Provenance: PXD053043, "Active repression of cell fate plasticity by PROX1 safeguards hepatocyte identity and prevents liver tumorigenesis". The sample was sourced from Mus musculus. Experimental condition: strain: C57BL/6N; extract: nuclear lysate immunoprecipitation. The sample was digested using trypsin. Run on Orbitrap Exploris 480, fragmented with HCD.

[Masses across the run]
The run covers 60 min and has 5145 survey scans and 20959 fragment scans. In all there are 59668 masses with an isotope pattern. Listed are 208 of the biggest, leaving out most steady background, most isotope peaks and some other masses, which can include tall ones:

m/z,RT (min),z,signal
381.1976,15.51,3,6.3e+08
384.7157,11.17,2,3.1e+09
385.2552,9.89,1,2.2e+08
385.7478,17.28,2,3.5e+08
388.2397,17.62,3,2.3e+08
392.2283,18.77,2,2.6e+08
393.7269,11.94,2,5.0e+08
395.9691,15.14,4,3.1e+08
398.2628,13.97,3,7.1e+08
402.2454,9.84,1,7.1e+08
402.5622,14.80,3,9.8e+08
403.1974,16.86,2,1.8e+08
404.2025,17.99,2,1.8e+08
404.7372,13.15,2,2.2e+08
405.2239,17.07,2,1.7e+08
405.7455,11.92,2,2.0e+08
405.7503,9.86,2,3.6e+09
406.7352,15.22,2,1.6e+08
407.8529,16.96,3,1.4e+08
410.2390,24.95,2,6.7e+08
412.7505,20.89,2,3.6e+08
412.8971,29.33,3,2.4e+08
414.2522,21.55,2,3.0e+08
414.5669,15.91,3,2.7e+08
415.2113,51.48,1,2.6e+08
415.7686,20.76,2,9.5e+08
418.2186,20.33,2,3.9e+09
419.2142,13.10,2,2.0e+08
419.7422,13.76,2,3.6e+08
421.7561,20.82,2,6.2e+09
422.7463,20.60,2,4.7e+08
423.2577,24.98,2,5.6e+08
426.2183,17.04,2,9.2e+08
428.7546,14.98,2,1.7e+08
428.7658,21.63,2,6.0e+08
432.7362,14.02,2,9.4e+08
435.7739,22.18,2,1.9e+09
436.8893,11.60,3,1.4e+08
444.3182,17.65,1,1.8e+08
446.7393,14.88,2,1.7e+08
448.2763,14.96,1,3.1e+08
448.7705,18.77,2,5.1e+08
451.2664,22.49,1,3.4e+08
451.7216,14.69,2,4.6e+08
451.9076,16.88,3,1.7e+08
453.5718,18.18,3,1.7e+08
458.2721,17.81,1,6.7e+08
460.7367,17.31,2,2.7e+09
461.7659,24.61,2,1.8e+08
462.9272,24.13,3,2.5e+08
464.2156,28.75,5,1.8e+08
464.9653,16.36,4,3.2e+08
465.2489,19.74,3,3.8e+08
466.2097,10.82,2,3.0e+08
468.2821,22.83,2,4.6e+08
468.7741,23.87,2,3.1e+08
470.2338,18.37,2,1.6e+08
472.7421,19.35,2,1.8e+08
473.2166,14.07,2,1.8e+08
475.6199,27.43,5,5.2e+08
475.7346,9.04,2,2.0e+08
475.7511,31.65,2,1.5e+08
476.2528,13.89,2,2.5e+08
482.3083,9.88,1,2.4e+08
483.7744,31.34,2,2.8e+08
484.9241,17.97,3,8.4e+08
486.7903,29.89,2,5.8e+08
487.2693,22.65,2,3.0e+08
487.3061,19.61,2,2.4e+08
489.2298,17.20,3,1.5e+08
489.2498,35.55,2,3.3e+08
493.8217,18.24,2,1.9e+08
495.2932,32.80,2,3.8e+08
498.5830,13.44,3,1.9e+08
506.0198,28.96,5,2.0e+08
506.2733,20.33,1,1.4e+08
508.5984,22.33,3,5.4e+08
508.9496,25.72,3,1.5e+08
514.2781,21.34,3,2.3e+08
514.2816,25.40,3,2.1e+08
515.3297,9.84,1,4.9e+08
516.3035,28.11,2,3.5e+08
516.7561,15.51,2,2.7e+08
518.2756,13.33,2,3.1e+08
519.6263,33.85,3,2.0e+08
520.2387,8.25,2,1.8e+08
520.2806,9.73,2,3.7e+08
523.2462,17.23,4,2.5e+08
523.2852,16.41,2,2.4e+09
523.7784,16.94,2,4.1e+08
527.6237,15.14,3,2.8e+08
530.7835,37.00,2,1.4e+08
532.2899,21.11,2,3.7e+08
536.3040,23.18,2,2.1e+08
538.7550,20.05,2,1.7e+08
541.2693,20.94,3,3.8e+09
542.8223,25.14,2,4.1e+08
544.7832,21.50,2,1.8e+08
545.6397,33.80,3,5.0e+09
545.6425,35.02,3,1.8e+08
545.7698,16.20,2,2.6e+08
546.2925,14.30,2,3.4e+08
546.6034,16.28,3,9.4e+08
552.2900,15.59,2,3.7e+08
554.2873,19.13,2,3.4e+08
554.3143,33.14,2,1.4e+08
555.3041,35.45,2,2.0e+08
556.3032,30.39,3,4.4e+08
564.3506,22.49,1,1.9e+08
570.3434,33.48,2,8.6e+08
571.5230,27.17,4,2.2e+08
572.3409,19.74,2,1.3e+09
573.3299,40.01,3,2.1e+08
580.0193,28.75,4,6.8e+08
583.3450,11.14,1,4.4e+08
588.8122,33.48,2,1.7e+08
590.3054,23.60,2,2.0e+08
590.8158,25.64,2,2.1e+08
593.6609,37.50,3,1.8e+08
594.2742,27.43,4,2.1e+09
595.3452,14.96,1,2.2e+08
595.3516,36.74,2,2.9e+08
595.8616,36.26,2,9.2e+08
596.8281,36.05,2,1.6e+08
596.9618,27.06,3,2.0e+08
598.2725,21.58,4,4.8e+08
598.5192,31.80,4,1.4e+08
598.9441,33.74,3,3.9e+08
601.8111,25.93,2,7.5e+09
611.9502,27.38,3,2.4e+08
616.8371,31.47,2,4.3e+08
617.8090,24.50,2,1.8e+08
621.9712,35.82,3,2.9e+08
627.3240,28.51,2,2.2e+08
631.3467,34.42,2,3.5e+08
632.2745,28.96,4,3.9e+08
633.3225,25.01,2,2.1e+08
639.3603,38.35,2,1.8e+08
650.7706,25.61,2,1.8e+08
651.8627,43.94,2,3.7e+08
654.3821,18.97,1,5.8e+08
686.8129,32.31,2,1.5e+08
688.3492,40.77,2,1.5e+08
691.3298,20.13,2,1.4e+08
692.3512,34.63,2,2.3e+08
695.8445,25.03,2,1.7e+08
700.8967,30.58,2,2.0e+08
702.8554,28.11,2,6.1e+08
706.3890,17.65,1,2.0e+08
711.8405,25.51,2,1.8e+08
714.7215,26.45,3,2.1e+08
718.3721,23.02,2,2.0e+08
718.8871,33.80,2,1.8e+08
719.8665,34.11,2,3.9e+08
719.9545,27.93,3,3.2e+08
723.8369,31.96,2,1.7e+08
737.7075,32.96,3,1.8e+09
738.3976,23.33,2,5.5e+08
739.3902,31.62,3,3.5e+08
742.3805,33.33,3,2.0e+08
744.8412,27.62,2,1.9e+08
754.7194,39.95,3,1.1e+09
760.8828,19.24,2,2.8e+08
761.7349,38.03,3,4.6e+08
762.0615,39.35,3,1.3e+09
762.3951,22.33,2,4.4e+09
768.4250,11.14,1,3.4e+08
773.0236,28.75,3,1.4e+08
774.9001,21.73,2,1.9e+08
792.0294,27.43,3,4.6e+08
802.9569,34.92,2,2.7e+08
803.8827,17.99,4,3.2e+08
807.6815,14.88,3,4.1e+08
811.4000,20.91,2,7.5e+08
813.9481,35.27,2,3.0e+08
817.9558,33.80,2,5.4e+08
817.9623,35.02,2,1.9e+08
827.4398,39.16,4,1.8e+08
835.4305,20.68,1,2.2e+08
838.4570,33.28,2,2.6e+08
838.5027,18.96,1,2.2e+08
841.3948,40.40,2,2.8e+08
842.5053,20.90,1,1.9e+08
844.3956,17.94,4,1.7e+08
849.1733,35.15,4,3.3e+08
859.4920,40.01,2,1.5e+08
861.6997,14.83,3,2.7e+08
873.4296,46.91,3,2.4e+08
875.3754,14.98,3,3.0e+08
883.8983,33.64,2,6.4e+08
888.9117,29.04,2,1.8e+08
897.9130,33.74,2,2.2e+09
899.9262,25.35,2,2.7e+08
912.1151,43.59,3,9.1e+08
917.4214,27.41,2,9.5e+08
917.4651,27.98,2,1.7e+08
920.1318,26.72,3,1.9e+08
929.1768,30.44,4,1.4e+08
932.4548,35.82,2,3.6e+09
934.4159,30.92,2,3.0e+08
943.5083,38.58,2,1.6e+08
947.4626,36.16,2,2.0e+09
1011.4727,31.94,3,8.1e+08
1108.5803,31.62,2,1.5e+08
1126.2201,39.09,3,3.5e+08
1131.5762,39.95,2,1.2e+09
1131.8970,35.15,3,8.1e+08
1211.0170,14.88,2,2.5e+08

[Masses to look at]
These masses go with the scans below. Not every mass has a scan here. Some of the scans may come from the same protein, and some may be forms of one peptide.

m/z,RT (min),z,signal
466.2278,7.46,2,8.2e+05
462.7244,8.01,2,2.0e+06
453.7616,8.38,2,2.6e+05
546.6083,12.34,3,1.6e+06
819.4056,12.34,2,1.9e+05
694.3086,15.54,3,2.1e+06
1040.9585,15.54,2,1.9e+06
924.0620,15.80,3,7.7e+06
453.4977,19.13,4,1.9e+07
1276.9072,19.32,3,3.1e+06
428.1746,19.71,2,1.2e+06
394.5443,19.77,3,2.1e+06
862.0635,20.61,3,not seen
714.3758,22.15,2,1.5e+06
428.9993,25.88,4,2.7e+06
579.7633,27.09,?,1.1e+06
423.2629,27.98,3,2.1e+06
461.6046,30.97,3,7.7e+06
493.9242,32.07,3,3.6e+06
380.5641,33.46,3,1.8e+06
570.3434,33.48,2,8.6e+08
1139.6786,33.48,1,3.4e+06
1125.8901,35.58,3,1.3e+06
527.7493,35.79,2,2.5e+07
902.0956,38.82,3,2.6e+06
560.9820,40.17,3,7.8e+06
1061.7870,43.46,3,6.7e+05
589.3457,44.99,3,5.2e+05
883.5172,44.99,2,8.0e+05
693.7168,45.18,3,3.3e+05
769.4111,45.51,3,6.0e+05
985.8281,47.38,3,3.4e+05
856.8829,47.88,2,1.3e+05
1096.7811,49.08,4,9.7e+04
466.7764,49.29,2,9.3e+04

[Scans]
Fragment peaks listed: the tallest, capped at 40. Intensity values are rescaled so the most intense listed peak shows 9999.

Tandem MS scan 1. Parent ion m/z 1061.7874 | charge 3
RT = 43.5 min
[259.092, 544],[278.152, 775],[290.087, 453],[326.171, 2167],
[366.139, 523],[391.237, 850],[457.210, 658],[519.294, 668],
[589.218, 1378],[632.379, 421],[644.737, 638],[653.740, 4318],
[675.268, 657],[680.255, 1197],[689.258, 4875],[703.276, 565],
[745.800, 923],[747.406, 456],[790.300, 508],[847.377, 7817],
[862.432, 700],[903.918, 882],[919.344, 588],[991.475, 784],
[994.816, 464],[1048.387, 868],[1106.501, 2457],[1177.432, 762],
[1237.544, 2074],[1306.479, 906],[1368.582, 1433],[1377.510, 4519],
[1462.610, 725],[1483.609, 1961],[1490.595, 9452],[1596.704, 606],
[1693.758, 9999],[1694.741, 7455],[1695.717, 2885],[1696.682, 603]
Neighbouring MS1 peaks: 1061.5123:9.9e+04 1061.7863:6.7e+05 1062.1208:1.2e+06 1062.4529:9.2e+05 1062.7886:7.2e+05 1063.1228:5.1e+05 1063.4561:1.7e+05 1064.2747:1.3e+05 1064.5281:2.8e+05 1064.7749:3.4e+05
Assignments: 278.15: y2 | 391.24: y3 | 519.29: y4 | 632.38: y5 | 747.41: y6 | 862.43: y7 | 991.48: y8 | 1106.50: y9 | 1237.54: y10 | 1368.58: y11 | 1483.61: y12 | 1596.70: y13 | 1693.76: y14 | 847.38: y14^2+ | 903.92: y15^2+ | 790.30: b6 | 919.34: b7 | 1048.39: b8 | 1177.43: b9 | 589.22: b9^2+ | 1306.48: b10 | 653.74: b10^2+ | 1377.51: b11 | 689.26: b11^2+ | 1490.60: b12 | 745.80: b12^2+ | 644.74: b10-H2O^2+ | 680.26: b11-H2O^2+ | 259.09: int EE | 326.17: int PLD | 457.21: int PLDM | 703.28: int PLDMMD
Proposed peptide: MEREEDEEEEALPLDMMDEDDLQLMK - 99%

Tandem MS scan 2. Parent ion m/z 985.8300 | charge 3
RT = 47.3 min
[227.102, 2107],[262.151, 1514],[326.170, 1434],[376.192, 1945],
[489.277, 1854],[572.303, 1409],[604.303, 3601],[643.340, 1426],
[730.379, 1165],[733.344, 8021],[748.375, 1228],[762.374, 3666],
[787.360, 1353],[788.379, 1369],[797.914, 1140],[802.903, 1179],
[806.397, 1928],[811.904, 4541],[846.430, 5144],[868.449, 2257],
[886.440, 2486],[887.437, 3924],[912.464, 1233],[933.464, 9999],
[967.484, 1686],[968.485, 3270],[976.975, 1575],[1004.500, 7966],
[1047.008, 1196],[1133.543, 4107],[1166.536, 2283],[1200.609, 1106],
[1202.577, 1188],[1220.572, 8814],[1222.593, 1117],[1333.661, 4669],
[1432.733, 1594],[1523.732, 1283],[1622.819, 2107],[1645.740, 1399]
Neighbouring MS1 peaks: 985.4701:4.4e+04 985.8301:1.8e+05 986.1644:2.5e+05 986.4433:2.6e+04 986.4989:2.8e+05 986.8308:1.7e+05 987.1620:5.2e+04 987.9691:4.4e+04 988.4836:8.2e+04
Assignments: 262.15: y2 | 376.19: y3 | 489.28: y4 | 604.30: y5 | 733.34: y6 | 846.43: y7 | 933.46: y8 | 1004.50: y9 | 1133.54: y10 | 1220.57: y11 | 1333.66: y12 | 1432.73: y13 | 572.30: b5 | 643.34: b6 | 806.40: b7 | 1166.54: b11 | 1523.73: b14 | 762.37: b14^2+ | 1622.82: b15 | 811.90: b15^2+ | 868.45: b16^2+ | 1202.58: y11-H2O | 802.90: b15-H2O^2+ | 967.48: b18-H2O^2+ | 1047.01: b20-NH3^2+
Proposed peptide: TKDQVAYSDASPFLVLSEASLEDLNSR - 99%

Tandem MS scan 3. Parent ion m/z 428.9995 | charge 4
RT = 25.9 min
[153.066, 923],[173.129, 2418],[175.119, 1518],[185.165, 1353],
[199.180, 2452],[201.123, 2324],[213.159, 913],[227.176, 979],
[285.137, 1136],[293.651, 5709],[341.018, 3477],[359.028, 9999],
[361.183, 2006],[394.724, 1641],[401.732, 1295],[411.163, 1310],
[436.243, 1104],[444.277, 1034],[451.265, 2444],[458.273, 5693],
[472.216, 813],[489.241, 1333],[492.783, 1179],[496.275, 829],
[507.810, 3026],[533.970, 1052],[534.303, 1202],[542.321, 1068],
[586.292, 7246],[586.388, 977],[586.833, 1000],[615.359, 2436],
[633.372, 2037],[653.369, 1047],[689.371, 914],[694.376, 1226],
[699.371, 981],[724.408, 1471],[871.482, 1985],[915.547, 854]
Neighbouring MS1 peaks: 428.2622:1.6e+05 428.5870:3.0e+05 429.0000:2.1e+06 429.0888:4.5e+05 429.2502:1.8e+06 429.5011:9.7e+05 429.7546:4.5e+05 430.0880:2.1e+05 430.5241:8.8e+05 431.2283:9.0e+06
Assignments: 175.12: y1 | 361.18: y3 | 489.24: y4 | 586.29: y5 | 293.65: y5^2+ | 699.37: y6 | 694.38: y12^2+ | 496.28: y13^3+ | 533.97: y14^3+ | 227.18: b2 | 915.55: b8 | 458.27: b8^2+ | 507.81: b9^2+ | 472.22: y4-NH3 | 285.14: y5-NH3^2+ | 199.18: a2 | 173.13: int VT-CO | 185.17: int LV-CO | 201.12: int VT | 213.16: int LV | 451.27: int LVTH | 534.30: y14^3+ isotope
Proposed peptide: ILVTHTLHVLPQADR - 99%

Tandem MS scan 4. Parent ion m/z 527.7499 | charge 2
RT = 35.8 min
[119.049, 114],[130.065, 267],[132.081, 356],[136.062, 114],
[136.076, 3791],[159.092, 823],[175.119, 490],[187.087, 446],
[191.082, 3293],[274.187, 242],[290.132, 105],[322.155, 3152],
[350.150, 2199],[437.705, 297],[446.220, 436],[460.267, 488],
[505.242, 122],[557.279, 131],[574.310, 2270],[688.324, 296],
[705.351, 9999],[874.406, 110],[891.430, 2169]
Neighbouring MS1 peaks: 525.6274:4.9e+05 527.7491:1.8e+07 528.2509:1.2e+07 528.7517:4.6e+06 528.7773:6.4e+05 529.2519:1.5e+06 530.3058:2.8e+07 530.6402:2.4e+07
Assignments: 175.12: y1 | 274.19: y2 | 460.27: y3 | 574.31: y4 | 705.35: y5 | 891.43: y6 | 446.22: y6^2+ | 350.15: b2 | 557.28: y4-NH3 | 688.32: y5-NH3 | 874.41: y6-NH3 | 437.71: y6-NH3^2+ | 322.16: a2 | 136.08: Imm-Y | 159.09: Imm-W
Proposed peptide: YWMNWVR - 99%

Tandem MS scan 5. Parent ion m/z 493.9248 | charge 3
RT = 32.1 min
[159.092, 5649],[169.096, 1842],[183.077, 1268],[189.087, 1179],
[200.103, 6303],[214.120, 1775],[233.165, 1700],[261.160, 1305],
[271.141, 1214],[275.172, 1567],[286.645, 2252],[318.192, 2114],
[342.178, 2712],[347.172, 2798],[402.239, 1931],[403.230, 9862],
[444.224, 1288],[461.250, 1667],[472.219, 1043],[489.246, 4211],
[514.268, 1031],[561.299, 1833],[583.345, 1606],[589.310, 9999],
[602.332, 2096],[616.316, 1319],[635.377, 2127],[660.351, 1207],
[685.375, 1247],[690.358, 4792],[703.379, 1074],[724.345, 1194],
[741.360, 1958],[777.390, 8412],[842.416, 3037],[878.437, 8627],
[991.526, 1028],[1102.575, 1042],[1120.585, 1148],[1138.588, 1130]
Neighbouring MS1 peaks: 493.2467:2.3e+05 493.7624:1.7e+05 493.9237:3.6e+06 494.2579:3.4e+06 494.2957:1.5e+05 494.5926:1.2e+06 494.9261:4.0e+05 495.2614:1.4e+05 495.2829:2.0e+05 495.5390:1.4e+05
Assignments: 275.17: y2 | 403.23: y4 | 589.31: y5 | 690.36: y6 | 777.39: y7 | 878.44: y8 | 991.53: y9 | 1138.59: y10 | 214.12: b3 | 342.18: b4 | 489.25: b5 | 602.33: b6 | 703.38: b7 | 286.65: y5-NH3^2+ | 1120.59: y10-H2O | 472.22: b5-NH3 | 461.25: a5 | 189.09: int TS | 200.10: int AQ | 233.17: int FL-CO | 261.16: int FL | 271.14: int AAQ | 347.17: int AQF | 159.09: Imm-W
Proposed peptide: AAAQFLTSTWGAQK - 99%

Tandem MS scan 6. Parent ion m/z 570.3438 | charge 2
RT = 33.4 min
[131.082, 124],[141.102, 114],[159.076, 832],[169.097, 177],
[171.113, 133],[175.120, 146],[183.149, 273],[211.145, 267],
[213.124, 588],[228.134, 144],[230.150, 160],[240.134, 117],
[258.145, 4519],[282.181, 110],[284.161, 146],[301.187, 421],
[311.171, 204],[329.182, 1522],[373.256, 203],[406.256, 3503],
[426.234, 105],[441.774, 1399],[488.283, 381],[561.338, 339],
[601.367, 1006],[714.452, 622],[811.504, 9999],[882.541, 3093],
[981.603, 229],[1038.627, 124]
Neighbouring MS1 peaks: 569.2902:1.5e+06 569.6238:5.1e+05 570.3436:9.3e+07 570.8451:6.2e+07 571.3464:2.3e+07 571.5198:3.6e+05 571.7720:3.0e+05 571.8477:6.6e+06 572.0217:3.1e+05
Assignments: 175.12: y1 | 373.26: y3 | 488.28: y4 | 601.37: y5 | 301.19: y5^2+ | 714.45: y6 | 811.50: y7 | 406.26: y7^2+ | 882.54: y8 | 441.77: y8^2+ | 981.60: y9 | 1038.63: y10 | 159.08: b2 | 258.15: b3 | 329.18: b4 | 426.23: b5 | 240.13: b3-H2O | 311.17: b4-H2O | 131.08: a2 | 230.15: a3 | 561.34: p-H2O^2+ | 141.10: int AP-CO | 169.10: int AP | 171.11: int VA | 183.15: int PI-CO | 211.15: int PI | 228.13: int GVA | 282.18: int API
Proposed peptide: TGVAPIIDVVR - 99%

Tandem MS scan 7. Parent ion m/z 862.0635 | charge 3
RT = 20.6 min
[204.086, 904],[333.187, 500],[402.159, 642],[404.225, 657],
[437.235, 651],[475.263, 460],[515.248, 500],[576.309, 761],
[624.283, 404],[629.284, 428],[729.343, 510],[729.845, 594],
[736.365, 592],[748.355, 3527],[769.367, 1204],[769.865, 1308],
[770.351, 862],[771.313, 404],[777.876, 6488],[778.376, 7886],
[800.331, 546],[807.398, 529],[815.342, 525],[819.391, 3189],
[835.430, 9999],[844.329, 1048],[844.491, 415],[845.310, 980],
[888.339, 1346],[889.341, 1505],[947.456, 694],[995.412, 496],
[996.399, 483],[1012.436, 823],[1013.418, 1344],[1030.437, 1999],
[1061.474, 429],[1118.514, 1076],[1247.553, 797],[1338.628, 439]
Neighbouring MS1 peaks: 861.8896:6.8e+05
Assignments: 333.19: y3 | 404.23: y4 | 475.26: y5 | 576.31: y6 | 748.36: y8 | 819.39: y9 | 947.46: y10 | 1118.51: y12 | 1247.55: y13 | 624.28: y13^2+ | 729.34: y15^2+ | 777.88: y16^2+ | 402.16: b4 | 515.25: b5 | 629.28: b6 | 815.34: b8 | 1030.44: b10 | 769.37: y16-NH3^2+ | 1012.44: b10-H2O | 1013.42: b10-NH3 | 437.24: int PPIE | 729.85: y15^2+ isotope | 769.87: y16-NH3^2+ isotope | 778.38: y16^2+ isotope
Proposed peptide: SEGQLNGETNPPIEGNQAGDTAASAR - 99%

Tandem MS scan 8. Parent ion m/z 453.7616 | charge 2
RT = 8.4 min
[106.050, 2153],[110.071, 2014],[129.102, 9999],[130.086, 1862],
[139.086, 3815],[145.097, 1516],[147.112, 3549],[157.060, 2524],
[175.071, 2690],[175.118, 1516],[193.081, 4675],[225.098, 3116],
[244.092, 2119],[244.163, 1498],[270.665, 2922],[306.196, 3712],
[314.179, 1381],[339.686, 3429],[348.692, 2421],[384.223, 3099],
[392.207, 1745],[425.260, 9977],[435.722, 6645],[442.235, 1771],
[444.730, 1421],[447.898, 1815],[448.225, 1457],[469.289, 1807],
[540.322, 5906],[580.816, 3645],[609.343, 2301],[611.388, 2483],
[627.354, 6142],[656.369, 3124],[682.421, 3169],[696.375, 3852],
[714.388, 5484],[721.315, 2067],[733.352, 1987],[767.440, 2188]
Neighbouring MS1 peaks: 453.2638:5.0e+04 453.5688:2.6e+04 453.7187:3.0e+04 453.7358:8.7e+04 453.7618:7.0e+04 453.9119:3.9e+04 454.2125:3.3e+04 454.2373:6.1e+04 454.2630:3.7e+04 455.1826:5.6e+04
Assignments: -
Proposed peptide: unassigned

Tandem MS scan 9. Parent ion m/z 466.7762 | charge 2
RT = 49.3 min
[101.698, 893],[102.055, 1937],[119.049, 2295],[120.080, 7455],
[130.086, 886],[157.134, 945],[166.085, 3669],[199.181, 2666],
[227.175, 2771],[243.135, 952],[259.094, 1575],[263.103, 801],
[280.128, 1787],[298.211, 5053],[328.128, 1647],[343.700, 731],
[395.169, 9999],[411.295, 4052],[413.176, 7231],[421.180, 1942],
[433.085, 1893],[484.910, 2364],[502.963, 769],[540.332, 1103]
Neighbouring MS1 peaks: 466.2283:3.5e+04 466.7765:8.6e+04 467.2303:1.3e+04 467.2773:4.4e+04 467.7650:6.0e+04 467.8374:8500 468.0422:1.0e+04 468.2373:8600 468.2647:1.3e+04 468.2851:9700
Assignments: 166.09: y1 | 280.13: y2 | 227.18: b2 | 298.21: b3 | 411.30: b4 | 263.10: y2-NH3 | 199.18: a2 | 243.14: int LE | 102.06: Imm-E | 120.08: Imm-F
Proposed peptide: ILALLENF - 99%

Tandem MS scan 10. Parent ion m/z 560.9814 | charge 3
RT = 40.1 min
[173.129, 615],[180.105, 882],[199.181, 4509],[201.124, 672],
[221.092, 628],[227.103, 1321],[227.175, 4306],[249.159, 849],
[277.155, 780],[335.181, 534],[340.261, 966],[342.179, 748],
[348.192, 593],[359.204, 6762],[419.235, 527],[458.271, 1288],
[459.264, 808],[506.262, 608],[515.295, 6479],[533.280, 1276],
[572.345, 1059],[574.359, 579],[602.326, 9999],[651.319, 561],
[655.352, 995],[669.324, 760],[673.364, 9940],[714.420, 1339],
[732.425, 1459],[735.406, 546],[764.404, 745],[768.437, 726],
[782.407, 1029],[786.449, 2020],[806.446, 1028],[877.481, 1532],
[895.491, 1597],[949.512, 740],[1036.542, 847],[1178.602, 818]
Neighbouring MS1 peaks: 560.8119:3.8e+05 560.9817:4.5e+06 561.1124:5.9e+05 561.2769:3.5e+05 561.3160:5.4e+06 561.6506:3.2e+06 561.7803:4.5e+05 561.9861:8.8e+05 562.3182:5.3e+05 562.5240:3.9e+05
Assignments: 359.20: y3 | 180.11: y3^2+ | 458.27: y4 | 515.30: y5 | 602.33: y6 | 673.36: y7 | 786.45: y8 | 949.51: y9 | 1036.54: y10 | 227.18: b2 | 340.26: b3 | 574.36: b5 | 732.43: b7 | 895.49: b8 | 342.18: y3-NH3 | 655.35: y7-H2O | 768.44: y8-H2O | 714.42: b7-H2O | 877.48: b8-H2O | 199.18: a2 | 249.16: int IY-CO | 277.16: int IY | 348.19: int IYA
Proposed peptide: LLIYAASYLASGVPSR - 75%

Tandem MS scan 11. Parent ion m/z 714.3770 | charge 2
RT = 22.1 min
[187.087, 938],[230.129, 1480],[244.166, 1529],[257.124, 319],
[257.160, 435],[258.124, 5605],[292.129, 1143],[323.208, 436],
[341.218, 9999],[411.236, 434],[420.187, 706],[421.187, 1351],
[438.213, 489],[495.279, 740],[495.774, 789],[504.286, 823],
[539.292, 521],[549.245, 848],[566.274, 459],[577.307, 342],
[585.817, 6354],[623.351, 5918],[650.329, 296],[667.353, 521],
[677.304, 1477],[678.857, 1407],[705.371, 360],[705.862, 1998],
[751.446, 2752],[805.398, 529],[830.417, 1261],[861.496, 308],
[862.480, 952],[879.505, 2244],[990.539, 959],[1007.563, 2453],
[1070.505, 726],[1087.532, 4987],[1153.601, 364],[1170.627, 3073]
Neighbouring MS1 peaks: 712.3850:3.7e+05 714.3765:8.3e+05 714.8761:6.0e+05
Assignments: 244.17: y2 | 341.22: y3 | 623.35: y6 | 751.45: y7 | 879.51: y8 | 1007.56: y9 | 504.29: y9^2+ | 1170.63: y10 | 585.82: y10^2+ | 678.86: y11^2+ | 258.12: b2 | 421.19: b3 | 549.25: b4 | 677.30: b5 | 805.40: b6 | 1087.53: b9 | 323.21: y3-H2O | 862.48: y8-NH3 | 990.54: y9-NH3 | 495.77: y9-NH3^2+ | 1153.60: y10-NH3 | 577.31: y10-NH3^2+ | 1070.51: b9-NH3 | 230.13: a2 | 705.37: p-H2O^2+ | 705.86: p-NH3^2+ | 257.12: int QQ | 257.16: int QK | 292.13: int YQ | 411.24: int QKPG | 420.19: int YQQ
Proposed peptide: AWYQQKPGQPPK - 99%

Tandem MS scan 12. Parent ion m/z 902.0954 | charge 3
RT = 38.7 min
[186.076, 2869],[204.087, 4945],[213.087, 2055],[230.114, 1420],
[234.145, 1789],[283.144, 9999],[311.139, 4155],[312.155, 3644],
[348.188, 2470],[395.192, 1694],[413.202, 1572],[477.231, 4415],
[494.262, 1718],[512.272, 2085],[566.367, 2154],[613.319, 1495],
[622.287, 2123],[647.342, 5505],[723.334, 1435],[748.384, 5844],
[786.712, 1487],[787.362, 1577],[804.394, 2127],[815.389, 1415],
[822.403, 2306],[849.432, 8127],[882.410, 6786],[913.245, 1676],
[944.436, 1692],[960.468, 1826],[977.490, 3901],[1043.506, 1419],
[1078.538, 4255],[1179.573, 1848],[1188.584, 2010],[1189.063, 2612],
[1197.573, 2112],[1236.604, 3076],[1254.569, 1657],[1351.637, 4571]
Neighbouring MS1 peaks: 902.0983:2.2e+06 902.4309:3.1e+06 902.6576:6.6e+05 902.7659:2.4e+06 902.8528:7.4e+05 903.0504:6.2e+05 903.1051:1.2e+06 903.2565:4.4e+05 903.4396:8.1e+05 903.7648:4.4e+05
Assignments: 234.15: y2 | 348.19: y3 | 477.23: y4 | 647.34: y6 | 748.38: y7 | 849.43: y8 | 977.49: y9 | 1078.54: y10 | 1236.60: y12 | 1351.64: y13 | 1197.57: y22^2+ | 311.14: b2 | 622.29: b5 | 723.33: b6 | 822.40: b7 | 1254.57: b10 | 230.11: y4-H2O^2+ | 960.47: y9-NH3 | 882.41: y16-H2O^2+ | 1189.06: y22-NH3^2+ | 804.39: b7-H2O | 283.14: a2 | 213.09: int PD | 312.16: int PDV | 413.20: int PDVT | 512.27: int PDVTV | 613.32: int PDVTVT
Proposed peptide: YFPDVTVTW[Oxidation]EVDGTTQTTGIENSK - 70%

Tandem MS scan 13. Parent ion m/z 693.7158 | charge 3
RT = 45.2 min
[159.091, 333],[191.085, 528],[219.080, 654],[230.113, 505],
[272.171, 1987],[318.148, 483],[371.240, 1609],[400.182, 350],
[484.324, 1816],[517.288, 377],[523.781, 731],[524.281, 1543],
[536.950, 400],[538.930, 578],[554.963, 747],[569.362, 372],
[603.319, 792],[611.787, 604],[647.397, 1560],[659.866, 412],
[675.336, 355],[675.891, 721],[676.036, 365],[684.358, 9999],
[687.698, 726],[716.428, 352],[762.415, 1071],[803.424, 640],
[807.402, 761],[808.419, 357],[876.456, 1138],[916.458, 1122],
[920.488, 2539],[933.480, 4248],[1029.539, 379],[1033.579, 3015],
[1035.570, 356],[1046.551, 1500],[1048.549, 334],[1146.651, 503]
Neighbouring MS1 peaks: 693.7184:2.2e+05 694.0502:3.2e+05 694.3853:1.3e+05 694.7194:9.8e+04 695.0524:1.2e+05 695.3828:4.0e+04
Assignments: 272.17: y2 | 371.24: y3 | 484.32: y4 | 647.40: y5 | 762.42: y6 | 876.46: y7 | 933.48: y8 | 1046.55: y9 | 523.78: y9^2+ | 219.08: b2 | 318.15: b3 | 807.40: b7 | 920.49: b8 | 1033.58: b9 | 517.29: b9^2+ | 1146.65: b10 | 916.46: y8-NH3 | 1029.54: y9-NH3 | 191.09: a2 | 400.18: int LGND
Proposed peptide: SMVFKDVLLLGNDYIVPR - 99%

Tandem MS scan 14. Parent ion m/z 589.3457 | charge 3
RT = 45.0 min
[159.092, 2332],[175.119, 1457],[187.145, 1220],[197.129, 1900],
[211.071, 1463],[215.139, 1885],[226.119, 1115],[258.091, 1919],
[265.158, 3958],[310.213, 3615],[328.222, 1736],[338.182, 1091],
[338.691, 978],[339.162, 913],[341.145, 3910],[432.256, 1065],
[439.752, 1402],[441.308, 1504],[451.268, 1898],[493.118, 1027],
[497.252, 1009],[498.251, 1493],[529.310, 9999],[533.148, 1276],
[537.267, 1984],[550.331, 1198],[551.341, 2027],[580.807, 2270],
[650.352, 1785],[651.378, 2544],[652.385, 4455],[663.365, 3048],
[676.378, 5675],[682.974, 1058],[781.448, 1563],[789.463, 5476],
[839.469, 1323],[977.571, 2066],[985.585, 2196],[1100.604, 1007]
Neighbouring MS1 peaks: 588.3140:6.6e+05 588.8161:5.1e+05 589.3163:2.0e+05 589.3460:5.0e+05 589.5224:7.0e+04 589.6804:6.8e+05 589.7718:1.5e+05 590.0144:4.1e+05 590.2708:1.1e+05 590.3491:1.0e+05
Assignments: 175.12: y1 | 432.26: y4 | 529.31: y5 | 265.16: y5^2+ | 676.38: y6 | 338.69: y6^2+ | 789.46: y7 | 985.59: y9 | 1100.60: y10 | 663.37: y12^2+ | 215.14: b2 | 328.22: b3 | 441.31: b4 | 781.45: b7 | 977.57: b9 | 197.13: b2-H2O | 310.21: b3-H2O | 187.15: a2 | 226.12: int PQ | 341.15: int PQD | 537.27: int PQDPV | 650.35: int PQDPVL
Proposed peptide: ITIIPQDPVLFPGSLR - 99%

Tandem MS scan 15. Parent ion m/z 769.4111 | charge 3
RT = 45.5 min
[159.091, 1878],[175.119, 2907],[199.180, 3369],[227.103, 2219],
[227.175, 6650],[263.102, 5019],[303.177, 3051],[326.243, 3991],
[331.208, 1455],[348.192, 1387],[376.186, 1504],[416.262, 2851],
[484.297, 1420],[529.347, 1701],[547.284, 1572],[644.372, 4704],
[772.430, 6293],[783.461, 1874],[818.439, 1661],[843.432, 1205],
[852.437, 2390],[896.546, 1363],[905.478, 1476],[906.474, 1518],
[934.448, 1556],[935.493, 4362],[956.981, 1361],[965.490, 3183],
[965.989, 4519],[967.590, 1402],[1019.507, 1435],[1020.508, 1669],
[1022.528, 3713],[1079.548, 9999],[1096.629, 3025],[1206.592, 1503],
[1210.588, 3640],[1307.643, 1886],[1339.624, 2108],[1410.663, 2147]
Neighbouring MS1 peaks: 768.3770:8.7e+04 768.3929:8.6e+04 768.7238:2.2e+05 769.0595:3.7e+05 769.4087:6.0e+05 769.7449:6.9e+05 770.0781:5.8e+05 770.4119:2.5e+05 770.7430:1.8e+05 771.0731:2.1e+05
Assignments: 175.12: y1 | 303.18: y2 | 416.26: y3 | 529.35: y4 | 644.37: y5 | 772.43: y6 | 935.49: y7 | 1022.53: y8 | 1079.55: y9 | 1210.59: y10 | 1339.62: y11 | 1410.66: y12 | 934.45: y17^2+ | 227.18: b2 | 326.24: b3 | 783.46: b8 | 896.55: b9 | 967.59: b10 | 1096.63: b11 | 199.18: a2
Proposed peptide: ILVLAN[Deamidated]GTIAEMGSYQDLLQR - 95%

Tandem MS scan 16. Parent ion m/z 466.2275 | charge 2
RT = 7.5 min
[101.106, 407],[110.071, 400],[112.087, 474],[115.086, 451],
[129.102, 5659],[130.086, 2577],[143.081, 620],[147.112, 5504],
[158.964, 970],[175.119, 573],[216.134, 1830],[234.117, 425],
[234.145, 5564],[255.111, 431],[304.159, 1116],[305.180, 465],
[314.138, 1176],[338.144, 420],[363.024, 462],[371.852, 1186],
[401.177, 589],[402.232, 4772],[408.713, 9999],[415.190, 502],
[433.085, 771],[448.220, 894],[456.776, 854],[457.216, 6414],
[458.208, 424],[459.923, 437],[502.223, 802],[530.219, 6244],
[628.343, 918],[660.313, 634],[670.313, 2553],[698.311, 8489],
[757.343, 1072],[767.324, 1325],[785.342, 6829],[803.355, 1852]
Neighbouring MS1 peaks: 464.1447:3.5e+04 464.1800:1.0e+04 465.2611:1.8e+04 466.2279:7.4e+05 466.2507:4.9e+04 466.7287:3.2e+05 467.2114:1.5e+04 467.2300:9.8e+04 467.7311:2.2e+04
Assignments: 147.11: y1 | 234.15: y2 | 305.18: y3 | 402.23: y4 | 660.31: y6 | 408.71: y7^2+ | 401.18: b3 | 530.22: b4 | 314.14: b5^2+ | 698.31: b6 | 785.34: b7 | 129.10: y1-H2O | 130.09: y1-NH3 | 216.13: y2-H2O | 255.11: b2-NH3 | 767.32: b7-H2O | 502.22: a4 | 670.31: a6 | 757.34: a7 | 457.22: p-H2O^2+ | 415.19: int REE | 101.11: Imm-K | 112.09: Imm-R-NH3
Proposed peptide: DREEPASK - 99%

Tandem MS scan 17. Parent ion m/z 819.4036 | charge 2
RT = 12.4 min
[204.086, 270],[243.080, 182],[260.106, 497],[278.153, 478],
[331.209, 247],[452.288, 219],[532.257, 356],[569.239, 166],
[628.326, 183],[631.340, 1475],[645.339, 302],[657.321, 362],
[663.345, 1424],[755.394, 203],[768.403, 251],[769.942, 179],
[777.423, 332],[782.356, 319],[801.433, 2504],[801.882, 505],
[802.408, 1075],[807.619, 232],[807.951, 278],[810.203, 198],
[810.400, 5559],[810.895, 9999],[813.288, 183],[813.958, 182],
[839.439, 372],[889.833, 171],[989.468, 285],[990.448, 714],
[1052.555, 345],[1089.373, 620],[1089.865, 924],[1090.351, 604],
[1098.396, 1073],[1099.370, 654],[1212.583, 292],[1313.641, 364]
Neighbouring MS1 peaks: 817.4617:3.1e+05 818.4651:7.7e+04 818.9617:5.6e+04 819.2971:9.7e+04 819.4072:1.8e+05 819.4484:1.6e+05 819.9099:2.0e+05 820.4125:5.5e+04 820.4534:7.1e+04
Assignments: 631.34: y6 | 768.40: y7 | 839.44: y8 | 1052.56: y10 | 1212.58: y11 | 1313.64: y12 | 657.32: y12^2+ | 569.24: b5-NH3 | 782.36: b7-NH3 | 989.47: b9-H2O | 990.45: b9-NH3 | 810.40: p-H2O^2+ | 810.90: p-NH3^2+
Proposed peptide: QPVTC[Carbamidomethyl]NVAHPATNTK - 90%

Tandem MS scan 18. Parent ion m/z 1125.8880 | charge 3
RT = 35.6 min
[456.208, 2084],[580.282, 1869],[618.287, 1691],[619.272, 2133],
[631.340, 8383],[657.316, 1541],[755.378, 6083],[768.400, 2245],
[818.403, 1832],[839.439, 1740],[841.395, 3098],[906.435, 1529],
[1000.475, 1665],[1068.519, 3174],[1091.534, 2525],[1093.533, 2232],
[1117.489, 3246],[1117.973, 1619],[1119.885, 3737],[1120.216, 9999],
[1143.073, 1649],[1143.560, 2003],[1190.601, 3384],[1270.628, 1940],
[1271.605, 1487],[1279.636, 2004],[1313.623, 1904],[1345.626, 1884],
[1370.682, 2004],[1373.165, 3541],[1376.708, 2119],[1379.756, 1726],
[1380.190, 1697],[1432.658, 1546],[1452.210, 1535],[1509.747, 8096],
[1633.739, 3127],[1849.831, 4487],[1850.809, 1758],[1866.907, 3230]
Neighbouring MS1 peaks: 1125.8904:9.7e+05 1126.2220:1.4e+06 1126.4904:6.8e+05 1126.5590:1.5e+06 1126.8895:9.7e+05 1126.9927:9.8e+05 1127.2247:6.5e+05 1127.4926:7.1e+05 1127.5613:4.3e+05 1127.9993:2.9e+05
Assignments: 631.34: y6 | 768.40: y7 | 839.44: y8 | 1313.62: y12 | 657.32: y12^2+ | 1509.75: y14 | 755.38: y14^2+ | 906.44: y17^2+ | 1000.48: y19^2+ | 1093.53: y21^2+ | 1143.07: y22^2+ | 1270.63: y25^2+ | 1370.68: y27^2+ | 1452.21: y28^2+ | 1091.53: b11 | 1190.60: b12 | 1376.71: b14 | 1866.91: b19 | 1373.17: b27^2+ | 456.21: b5-NH3 | 618.29: b6-H2O | 619.27: b6-NH3 | 818.40: b8-H2O | 1119.89: p-H2O^3+ | 1120.22: p-NH3^3+
Proposed peptide: QSSGLYSLS[Dehydrated]SVVSVTSSSQPVTC[Carbamidomethyl]NVAHPATNTK - 15%; alternatively QSSGLYSLSS[Dehydrated]VVSVTSSSQPVTC[Carbamidomethyl]NVAHPATNTK - 15%; alternatively QSSGLYS[Dehydrated]LSSVVSVTSSSQPVTC[Carbamidomethyl]NVAHPATNTK - 10%

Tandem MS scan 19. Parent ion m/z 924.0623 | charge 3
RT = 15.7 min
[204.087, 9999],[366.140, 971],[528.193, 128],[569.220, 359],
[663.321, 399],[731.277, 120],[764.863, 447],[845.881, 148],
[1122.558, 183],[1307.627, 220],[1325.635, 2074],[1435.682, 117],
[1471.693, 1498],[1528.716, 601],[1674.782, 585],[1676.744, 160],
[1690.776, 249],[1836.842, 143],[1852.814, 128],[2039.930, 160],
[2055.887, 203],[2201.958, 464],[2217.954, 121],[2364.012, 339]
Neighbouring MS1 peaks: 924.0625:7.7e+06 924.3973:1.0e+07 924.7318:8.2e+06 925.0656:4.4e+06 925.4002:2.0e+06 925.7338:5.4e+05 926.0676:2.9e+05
Assignments: -
Proposed peptide: not identified

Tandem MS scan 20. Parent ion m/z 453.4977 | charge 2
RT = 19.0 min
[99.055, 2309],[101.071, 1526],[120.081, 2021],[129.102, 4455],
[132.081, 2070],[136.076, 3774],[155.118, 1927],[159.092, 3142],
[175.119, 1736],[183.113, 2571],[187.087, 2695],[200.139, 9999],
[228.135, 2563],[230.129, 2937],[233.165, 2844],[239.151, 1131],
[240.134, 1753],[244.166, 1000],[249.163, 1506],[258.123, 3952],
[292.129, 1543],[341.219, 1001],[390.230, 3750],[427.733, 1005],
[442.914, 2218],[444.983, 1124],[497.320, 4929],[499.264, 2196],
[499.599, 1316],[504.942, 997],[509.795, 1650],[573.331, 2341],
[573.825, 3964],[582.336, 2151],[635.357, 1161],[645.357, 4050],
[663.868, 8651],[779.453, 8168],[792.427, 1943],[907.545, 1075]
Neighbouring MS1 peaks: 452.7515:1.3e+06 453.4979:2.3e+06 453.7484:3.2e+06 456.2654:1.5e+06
Assignments: -
Proposed peptide: unassigned

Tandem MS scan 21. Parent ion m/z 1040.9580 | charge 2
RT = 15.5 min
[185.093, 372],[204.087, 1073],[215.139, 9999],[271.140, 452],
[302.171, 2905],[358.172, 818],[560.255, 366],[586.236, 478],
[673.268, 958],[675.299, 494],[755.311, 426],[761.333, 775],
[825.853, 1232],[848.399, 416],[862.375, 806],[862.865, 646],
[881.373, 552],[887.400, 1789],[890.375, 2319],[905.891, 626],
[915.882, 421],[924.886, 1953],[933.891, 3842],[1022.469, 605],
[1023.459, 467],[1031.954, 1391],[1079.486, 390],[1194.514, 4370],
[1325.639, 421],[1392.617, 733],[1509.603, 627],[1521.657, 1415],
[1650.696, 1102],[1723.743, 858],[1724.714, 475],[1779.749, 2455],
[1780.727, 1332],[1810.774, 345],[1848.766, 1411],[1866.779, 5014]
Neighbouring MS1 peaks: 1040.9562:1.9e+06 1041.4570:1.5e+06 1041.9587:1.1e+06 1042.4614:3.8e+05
Assignments: 215.14: y2 | 302.17: y3 | 560.26: y5 | 887.40: y8 | 1723.74: y16 | 862.38: y16^2+ | 1810.77: y17 | 905.89: y17^2+ | 271.14: b3 | 358.17: b4 | 848.40: b8 | 1022.47: b10 | 1079.49: b11 | 1194.51: b12 | 1392.62: b14 | 1521.66: b15 | 761.33: b15^2+ | 1650.70: b16 | 825.85: b16^2+ | 1779.75: b17 | 890.38: b17^2+ | 1866.78: b18 | 933.89: b18^2+ | 881.37: b17-H2O^2+ | 1848.77: b18-H2O | 924.89: b18-H2O^2+ | 1031.95: p-H2O^2+ | 185.09: int SP | 586.24: int PTEEE | 673.27: int PTEEES
Proposed peptide: AAQSPQQHSSGDPTEEESPV - 99%

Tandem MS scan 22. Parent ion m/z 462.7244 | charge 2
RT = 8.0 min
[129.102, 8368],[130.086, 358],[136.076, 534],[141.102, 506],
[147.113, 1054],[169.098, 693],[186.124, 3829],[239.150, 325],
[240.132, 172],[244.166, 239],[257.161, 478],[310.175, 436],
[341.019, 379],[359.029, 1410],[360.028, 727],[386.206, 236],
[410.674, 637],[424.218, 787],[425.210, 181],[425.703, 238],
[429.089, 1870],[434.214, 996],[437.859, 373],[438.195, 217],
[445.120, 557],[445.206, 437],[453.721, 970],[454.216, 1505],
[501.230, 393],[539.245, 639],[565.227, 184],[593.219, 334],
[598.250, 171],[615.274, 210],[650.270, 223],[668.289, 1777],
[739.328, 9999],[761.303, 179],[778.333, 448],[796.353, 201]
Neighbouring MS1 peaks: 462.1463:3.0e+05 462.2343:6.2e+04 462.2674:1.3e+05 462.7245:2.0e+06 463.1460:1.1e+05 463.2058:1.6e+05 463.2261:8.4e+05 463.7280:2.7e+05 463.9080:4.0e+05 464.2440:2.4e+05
Assignments: 147.11: y1 | 310.18: y2 | 424.22: y3 | 796.35: y6 | 501.23: b4 | 615.27: b5 | 778.33: b6 | 129.10: y1-H2O | 130.09: y1-NH3 | 650.27: y5-NH3 | 240.13: b2-H2O | 598.25: b5-NH3 | 761.30: b6-NH3 | 453.72: p-H2O^2+ | 454.22: p-NH3^2+ | 136.08: Imm-Y
Proposed peptide: KEDQNYK - 75%; alternatively KEQDNYK - 20%

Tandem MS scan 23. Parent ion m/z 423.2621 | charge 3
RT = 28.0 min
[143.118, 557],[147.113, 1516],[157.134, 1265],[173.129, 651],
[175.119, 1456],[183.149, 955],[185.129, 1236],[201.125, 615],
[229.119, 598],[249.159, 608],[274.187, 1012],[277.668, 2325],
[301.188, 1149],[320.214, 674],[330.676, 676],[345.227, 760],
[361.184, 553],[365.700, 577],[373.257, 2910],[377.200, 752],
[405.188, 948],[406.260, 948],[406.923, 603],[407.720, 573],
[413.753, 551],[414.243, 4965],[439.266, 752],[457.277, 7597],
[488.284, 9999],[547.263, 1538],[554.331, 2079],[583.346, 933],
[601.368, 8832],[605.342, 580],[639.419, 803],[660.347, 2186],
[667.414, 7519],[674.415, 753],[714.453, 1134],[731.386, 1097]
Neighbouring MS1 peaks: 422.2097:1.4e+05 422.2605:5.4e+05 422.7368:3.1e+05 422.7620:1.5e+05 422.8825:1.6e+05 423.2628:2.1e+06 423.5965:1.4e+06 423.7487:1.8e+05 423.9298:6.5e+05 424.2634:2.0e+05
Against scan 6, the neutral mass is about 128.09 Da heavier. Shared peaks include scan 6's y1, y3, y4, y5, y5^2+, y6 and y7^2+. Moved by the same mass: that scan's b4 to 457.28 (b5 here), b5 to 554.33 (b6 here).
Assignments: 175.12: y1 | 274.19: y2 | 373.26: y3 | 488.28: y4 | 601.37: y5 | 301.19: y5^2+ | 714.45: y6 | 406.26: y7^2+ | 457.28: b5 | 554.33: b6 | 277.67: b6^2+ | 667.41: b7 | 439.27: b5-H2O | 639.42: a7 | 201.13: int ID-CO | 229.12: int ID
Proposed peptide: KTGVAPIIDVVR - 99%

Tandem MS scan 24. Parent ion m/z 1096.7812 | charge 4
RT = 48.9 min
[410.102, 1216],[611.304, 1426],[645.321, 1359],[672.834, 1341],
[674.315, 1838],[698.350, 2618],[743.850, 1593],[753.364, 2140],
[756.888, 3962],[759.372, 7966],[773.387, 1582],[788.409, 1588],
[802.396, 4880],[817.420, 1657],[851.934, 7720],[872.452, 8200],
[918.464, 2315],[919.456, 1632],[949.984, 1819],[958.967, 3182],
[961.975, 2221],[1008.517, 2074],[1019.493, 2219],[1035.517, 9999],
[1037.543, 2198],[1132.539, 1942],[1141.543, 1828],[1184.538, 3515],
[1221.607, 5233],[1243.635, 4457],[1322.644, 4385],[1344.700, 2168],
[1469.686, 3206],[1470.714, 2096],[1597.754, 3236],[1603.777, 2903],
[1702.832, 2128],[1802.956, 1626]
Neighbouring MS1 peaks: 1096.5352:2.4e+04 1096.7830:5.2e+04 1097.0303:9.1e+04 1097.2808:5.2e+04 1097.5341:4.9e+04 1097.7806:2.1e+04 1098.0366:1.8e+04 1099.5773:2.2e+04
Assignments: 645.32: y5 | 759.37: y6 | 872.45: y7 | 1035.52: y8 | 1221.61: y9 | 611.30: y9^2+ | 1322.64: y10 | 1597.75: y12 | 961.98: y15^2+ | 1019.49: y16^2+ | 1184.54: y19^2+ | 817.42: b7 | 918.46: b8 | 1243.64: b11 | 1344.70: b12 | 672.83: b12^2+ | 1603.78: b14 | 802.40: b14^2+ | 1702.83: b15 | 851.93: b15^2+ | 958.97: b17^2+ | 1008.52: b18^2+ | 1132.54: y18-NH3^2+ | 743.85: b13-H2O^2+ | 949.98: b17-H2O^2+
Proposed peptide: DTLMISRTPEVTC[Carbamidomethyl]VVVDVSQDDPEVQFTWYINNEQVR via the M+1 peak - 90%

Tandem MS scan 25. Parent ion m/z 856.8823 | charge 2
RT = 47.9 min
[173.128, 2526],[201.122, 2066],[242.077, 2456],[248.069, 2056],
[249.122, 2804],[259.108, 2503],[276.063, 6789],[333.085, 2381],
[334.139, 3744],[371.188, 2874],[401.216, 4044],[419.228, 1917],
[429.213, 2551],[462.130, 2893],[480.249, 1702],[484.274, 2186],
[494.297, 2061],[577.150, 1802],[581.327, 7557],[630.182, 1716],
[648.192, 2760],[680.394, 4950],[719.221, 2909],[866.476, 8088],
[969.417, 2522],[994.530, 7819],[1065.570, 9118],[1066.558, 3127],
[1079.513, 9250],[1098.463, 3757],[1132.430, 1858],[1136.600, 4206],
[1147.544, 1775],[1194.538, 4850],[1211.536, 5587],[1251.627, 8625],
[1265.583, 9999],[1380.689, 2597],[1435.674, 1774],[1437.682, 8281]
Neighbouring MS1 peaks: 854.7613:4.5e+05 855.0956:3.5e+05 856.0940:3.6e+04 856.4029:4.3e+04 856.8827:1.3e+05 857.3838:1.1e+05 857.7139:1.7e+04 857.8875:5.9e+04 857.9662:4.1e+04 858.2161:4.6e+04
Assignments: 494.30: y4 | 581.33: y5 | 680.39: y6 | 866.48: y7 | 994.53: y8 | 1065.57: y9 | 1136.60: y10 | 1251.63: y11 | 1380.69: y12 | 1437.68: y13 | 276.06: b2 | 333.09: b3 | 462.13: b4 | 577.15: b5 | 648.19: b6 | 719.22: b7 | 1132.43: b10 | 630.18: b6-H2O | 248.07: a2
Proposed peptide: DC[Carbamidomethyl]GEDAAQWVSSFLK - 99%

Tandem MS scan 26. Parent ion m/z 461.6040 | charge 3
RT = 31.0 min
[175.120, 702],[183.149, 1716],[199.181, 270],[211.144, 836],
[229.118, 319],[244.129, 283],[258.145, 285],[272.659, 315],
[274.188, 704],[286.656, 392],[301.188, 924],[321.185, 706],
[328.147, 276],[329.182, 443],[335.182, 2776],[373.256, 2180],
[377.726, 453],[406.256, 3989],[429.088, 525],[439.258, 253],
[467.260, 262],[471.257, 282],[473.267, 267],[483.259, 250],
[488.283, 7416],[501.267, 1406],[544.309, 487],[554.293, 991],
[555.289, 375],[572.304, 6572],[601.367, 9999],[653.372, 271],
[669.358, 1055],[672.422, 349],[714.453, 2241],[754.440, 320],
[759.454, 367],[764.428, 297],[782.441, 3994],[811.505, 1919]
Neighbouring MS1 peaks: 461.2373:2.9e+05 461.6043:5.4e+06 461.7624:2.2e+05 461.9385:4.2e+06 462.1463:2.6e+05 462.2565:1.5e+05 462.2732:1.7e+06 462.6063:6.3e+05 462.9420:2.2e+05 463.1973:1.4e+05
Compared with scan 23, this peptide measures about 115.03 Da heavier. The peaks in common include scan 23's y1, y2, y3, y4, y5, y5^2+, y6 and y7^2+. Shifted by that mass, divided by the ion's charge: scan 23's b5 to 572.30 (b6 here), b6 to 669.36 (b7 here), b6^2+ to 335.18 (b7^2+ here), b7 to 782.44 (b8 here).
Assignments: 175.12: y1 | 274.19: y2 | 373.26: y3 | 488.28: y4 | 601.37: y5 | 301.19: y5^2+ | 714.45: y6 | 811.51: y7 | 406.26: y7^2+ | 244.13: b2 | 501.27: b5 | 572.30: b6 | 286.66: b6^2+ | 669.36: b7 | 335.18: b7^2+ | 782.44: b8 | 471.26: y4-NH3 | 328.15: b3-NH3 | 483.26: b5-H2O | 554.29: b6-H2O | 764.43: b8-H2O | 439.26: b9-H2O^2+ | 544.31: a6 | 183.15: int PI-CO | 211.14: int PI | 229.12: int ID | 258.15: int TGV | 329.18: int TGVA
Proposed peptide: N[Deamidated]KTGVAPIIDVVR - 99%

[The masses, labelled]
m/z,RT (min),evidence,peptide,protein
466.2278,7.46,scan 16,DREEPASK,Ssb
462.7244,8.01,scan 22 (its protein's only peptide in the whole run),KEDQNYK (uncertain),"Slc22a14, if the peptide is right (rests on one peptide)"
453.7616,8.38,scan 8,no label,-
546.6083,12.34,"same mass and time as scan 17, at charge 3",QPVTC[Carbamidomethyl]NVAHPATNTK,-
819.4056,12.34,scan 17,QPVTC[Carbamidomethyl]NVAHPATNTK,-
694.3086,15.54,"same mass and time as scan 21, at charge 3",AAQSPQQHSSGDPTEEESPV,Slc16a1
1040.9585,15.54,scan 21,AAQSPQQHSSGDPTEEESPV,Slc16a1
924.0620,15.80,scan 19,no label,-
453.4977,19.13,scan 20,no label,-
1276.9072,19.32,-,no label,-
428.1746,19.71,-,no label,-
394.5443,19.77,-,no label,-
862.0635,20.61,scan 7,SEGQLNGETNPPIEGNQAGDTAASAR,Son
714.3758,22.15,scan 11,AWYQQKPGQPPK,-
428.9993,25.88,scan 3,ILVTHTLHVLPQADR,Abcc6
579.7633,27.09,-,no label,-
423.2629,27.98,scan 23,KTGVAPIIDVVR,Rpl27a
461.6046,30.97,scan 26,N[Deamidated]KTGVAPIIDVVR,Rpl27a
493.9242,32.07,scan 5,AAAQFLTSTWGAQK,Nol7
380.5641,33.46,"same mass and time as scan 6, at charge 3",TGVAPIIDVVR,Rpl27a
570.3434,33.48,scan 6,TGVAPIIDVVR,Rpl27a
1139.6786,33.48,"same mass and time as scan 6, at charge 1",TGVAPIIDVVR,Rpl27a
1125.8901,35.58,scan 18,QSSGLYSLS[Dehydrated]SVVSVTSSSQPVTC[Carbamidomethyl]NVAHPATNTK (only a guess),-
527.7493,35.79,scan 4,YWMNWVR,Ig heavy chain V-III region A4 (P01796)
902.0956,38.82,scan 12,YFPDVTVTW[Oxidation]EVDGTTQTTGIENSK (uncertain),-
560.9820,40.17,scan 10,LLIYAASYLASGVPSR (uncertain),-
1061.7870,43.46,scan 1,MEREEDEEEEALPLDMMDEDDLQLMK,Noc3l
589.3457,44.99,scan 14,ITIIPQDPVLFPGSLR,Abcc6
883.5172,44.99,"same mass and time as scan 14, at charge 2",ITIIPQDPVLFPGSLR,Abcc6
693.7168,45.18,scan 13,SMVFKDVLLLGNDYIVPR,Hnf4a
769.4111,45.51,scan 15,ILVLAN[Deamidated]GTIAEMGSYQDLLQR,Abcc6
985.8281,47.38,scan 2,TKDQVAYSDASPFLVLSEASLEDLNSR,Mtarc1
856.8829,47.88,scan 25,DC[Carbamidomethyl]GEDAAQWVSSFLK,Mtarc1
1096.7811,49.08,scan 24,DTLMISRTPEVTC[Carbamidomethyl]VVVDVSQDDPEVQFTWYINNEQVR via the M+1 peak,-
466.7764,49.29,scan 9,ILALLENF,Ctnnbl1

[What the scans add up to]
- Scans 2 and 25: 2 peptides of Mitochondrial amidoxime-reducing component 1 (Mtarc1, Q9CW42). These scans cover residues 163-177 and 204-230 of its 340 residues.
- Scans 3, 14 and 15: 3 peptides of ATP-binding cassette sub-family C member 6 (Abcc6, Q9R1S7). These scans cover residues 806-841 and 1337-1352 of its 1498 residues.
- Scans 6, 23 and 26: 3 peptides of Large ribosomal subunit protein uL15 (Rpl27a, P14115). These scans cover residues 93-105 of its 148 residues.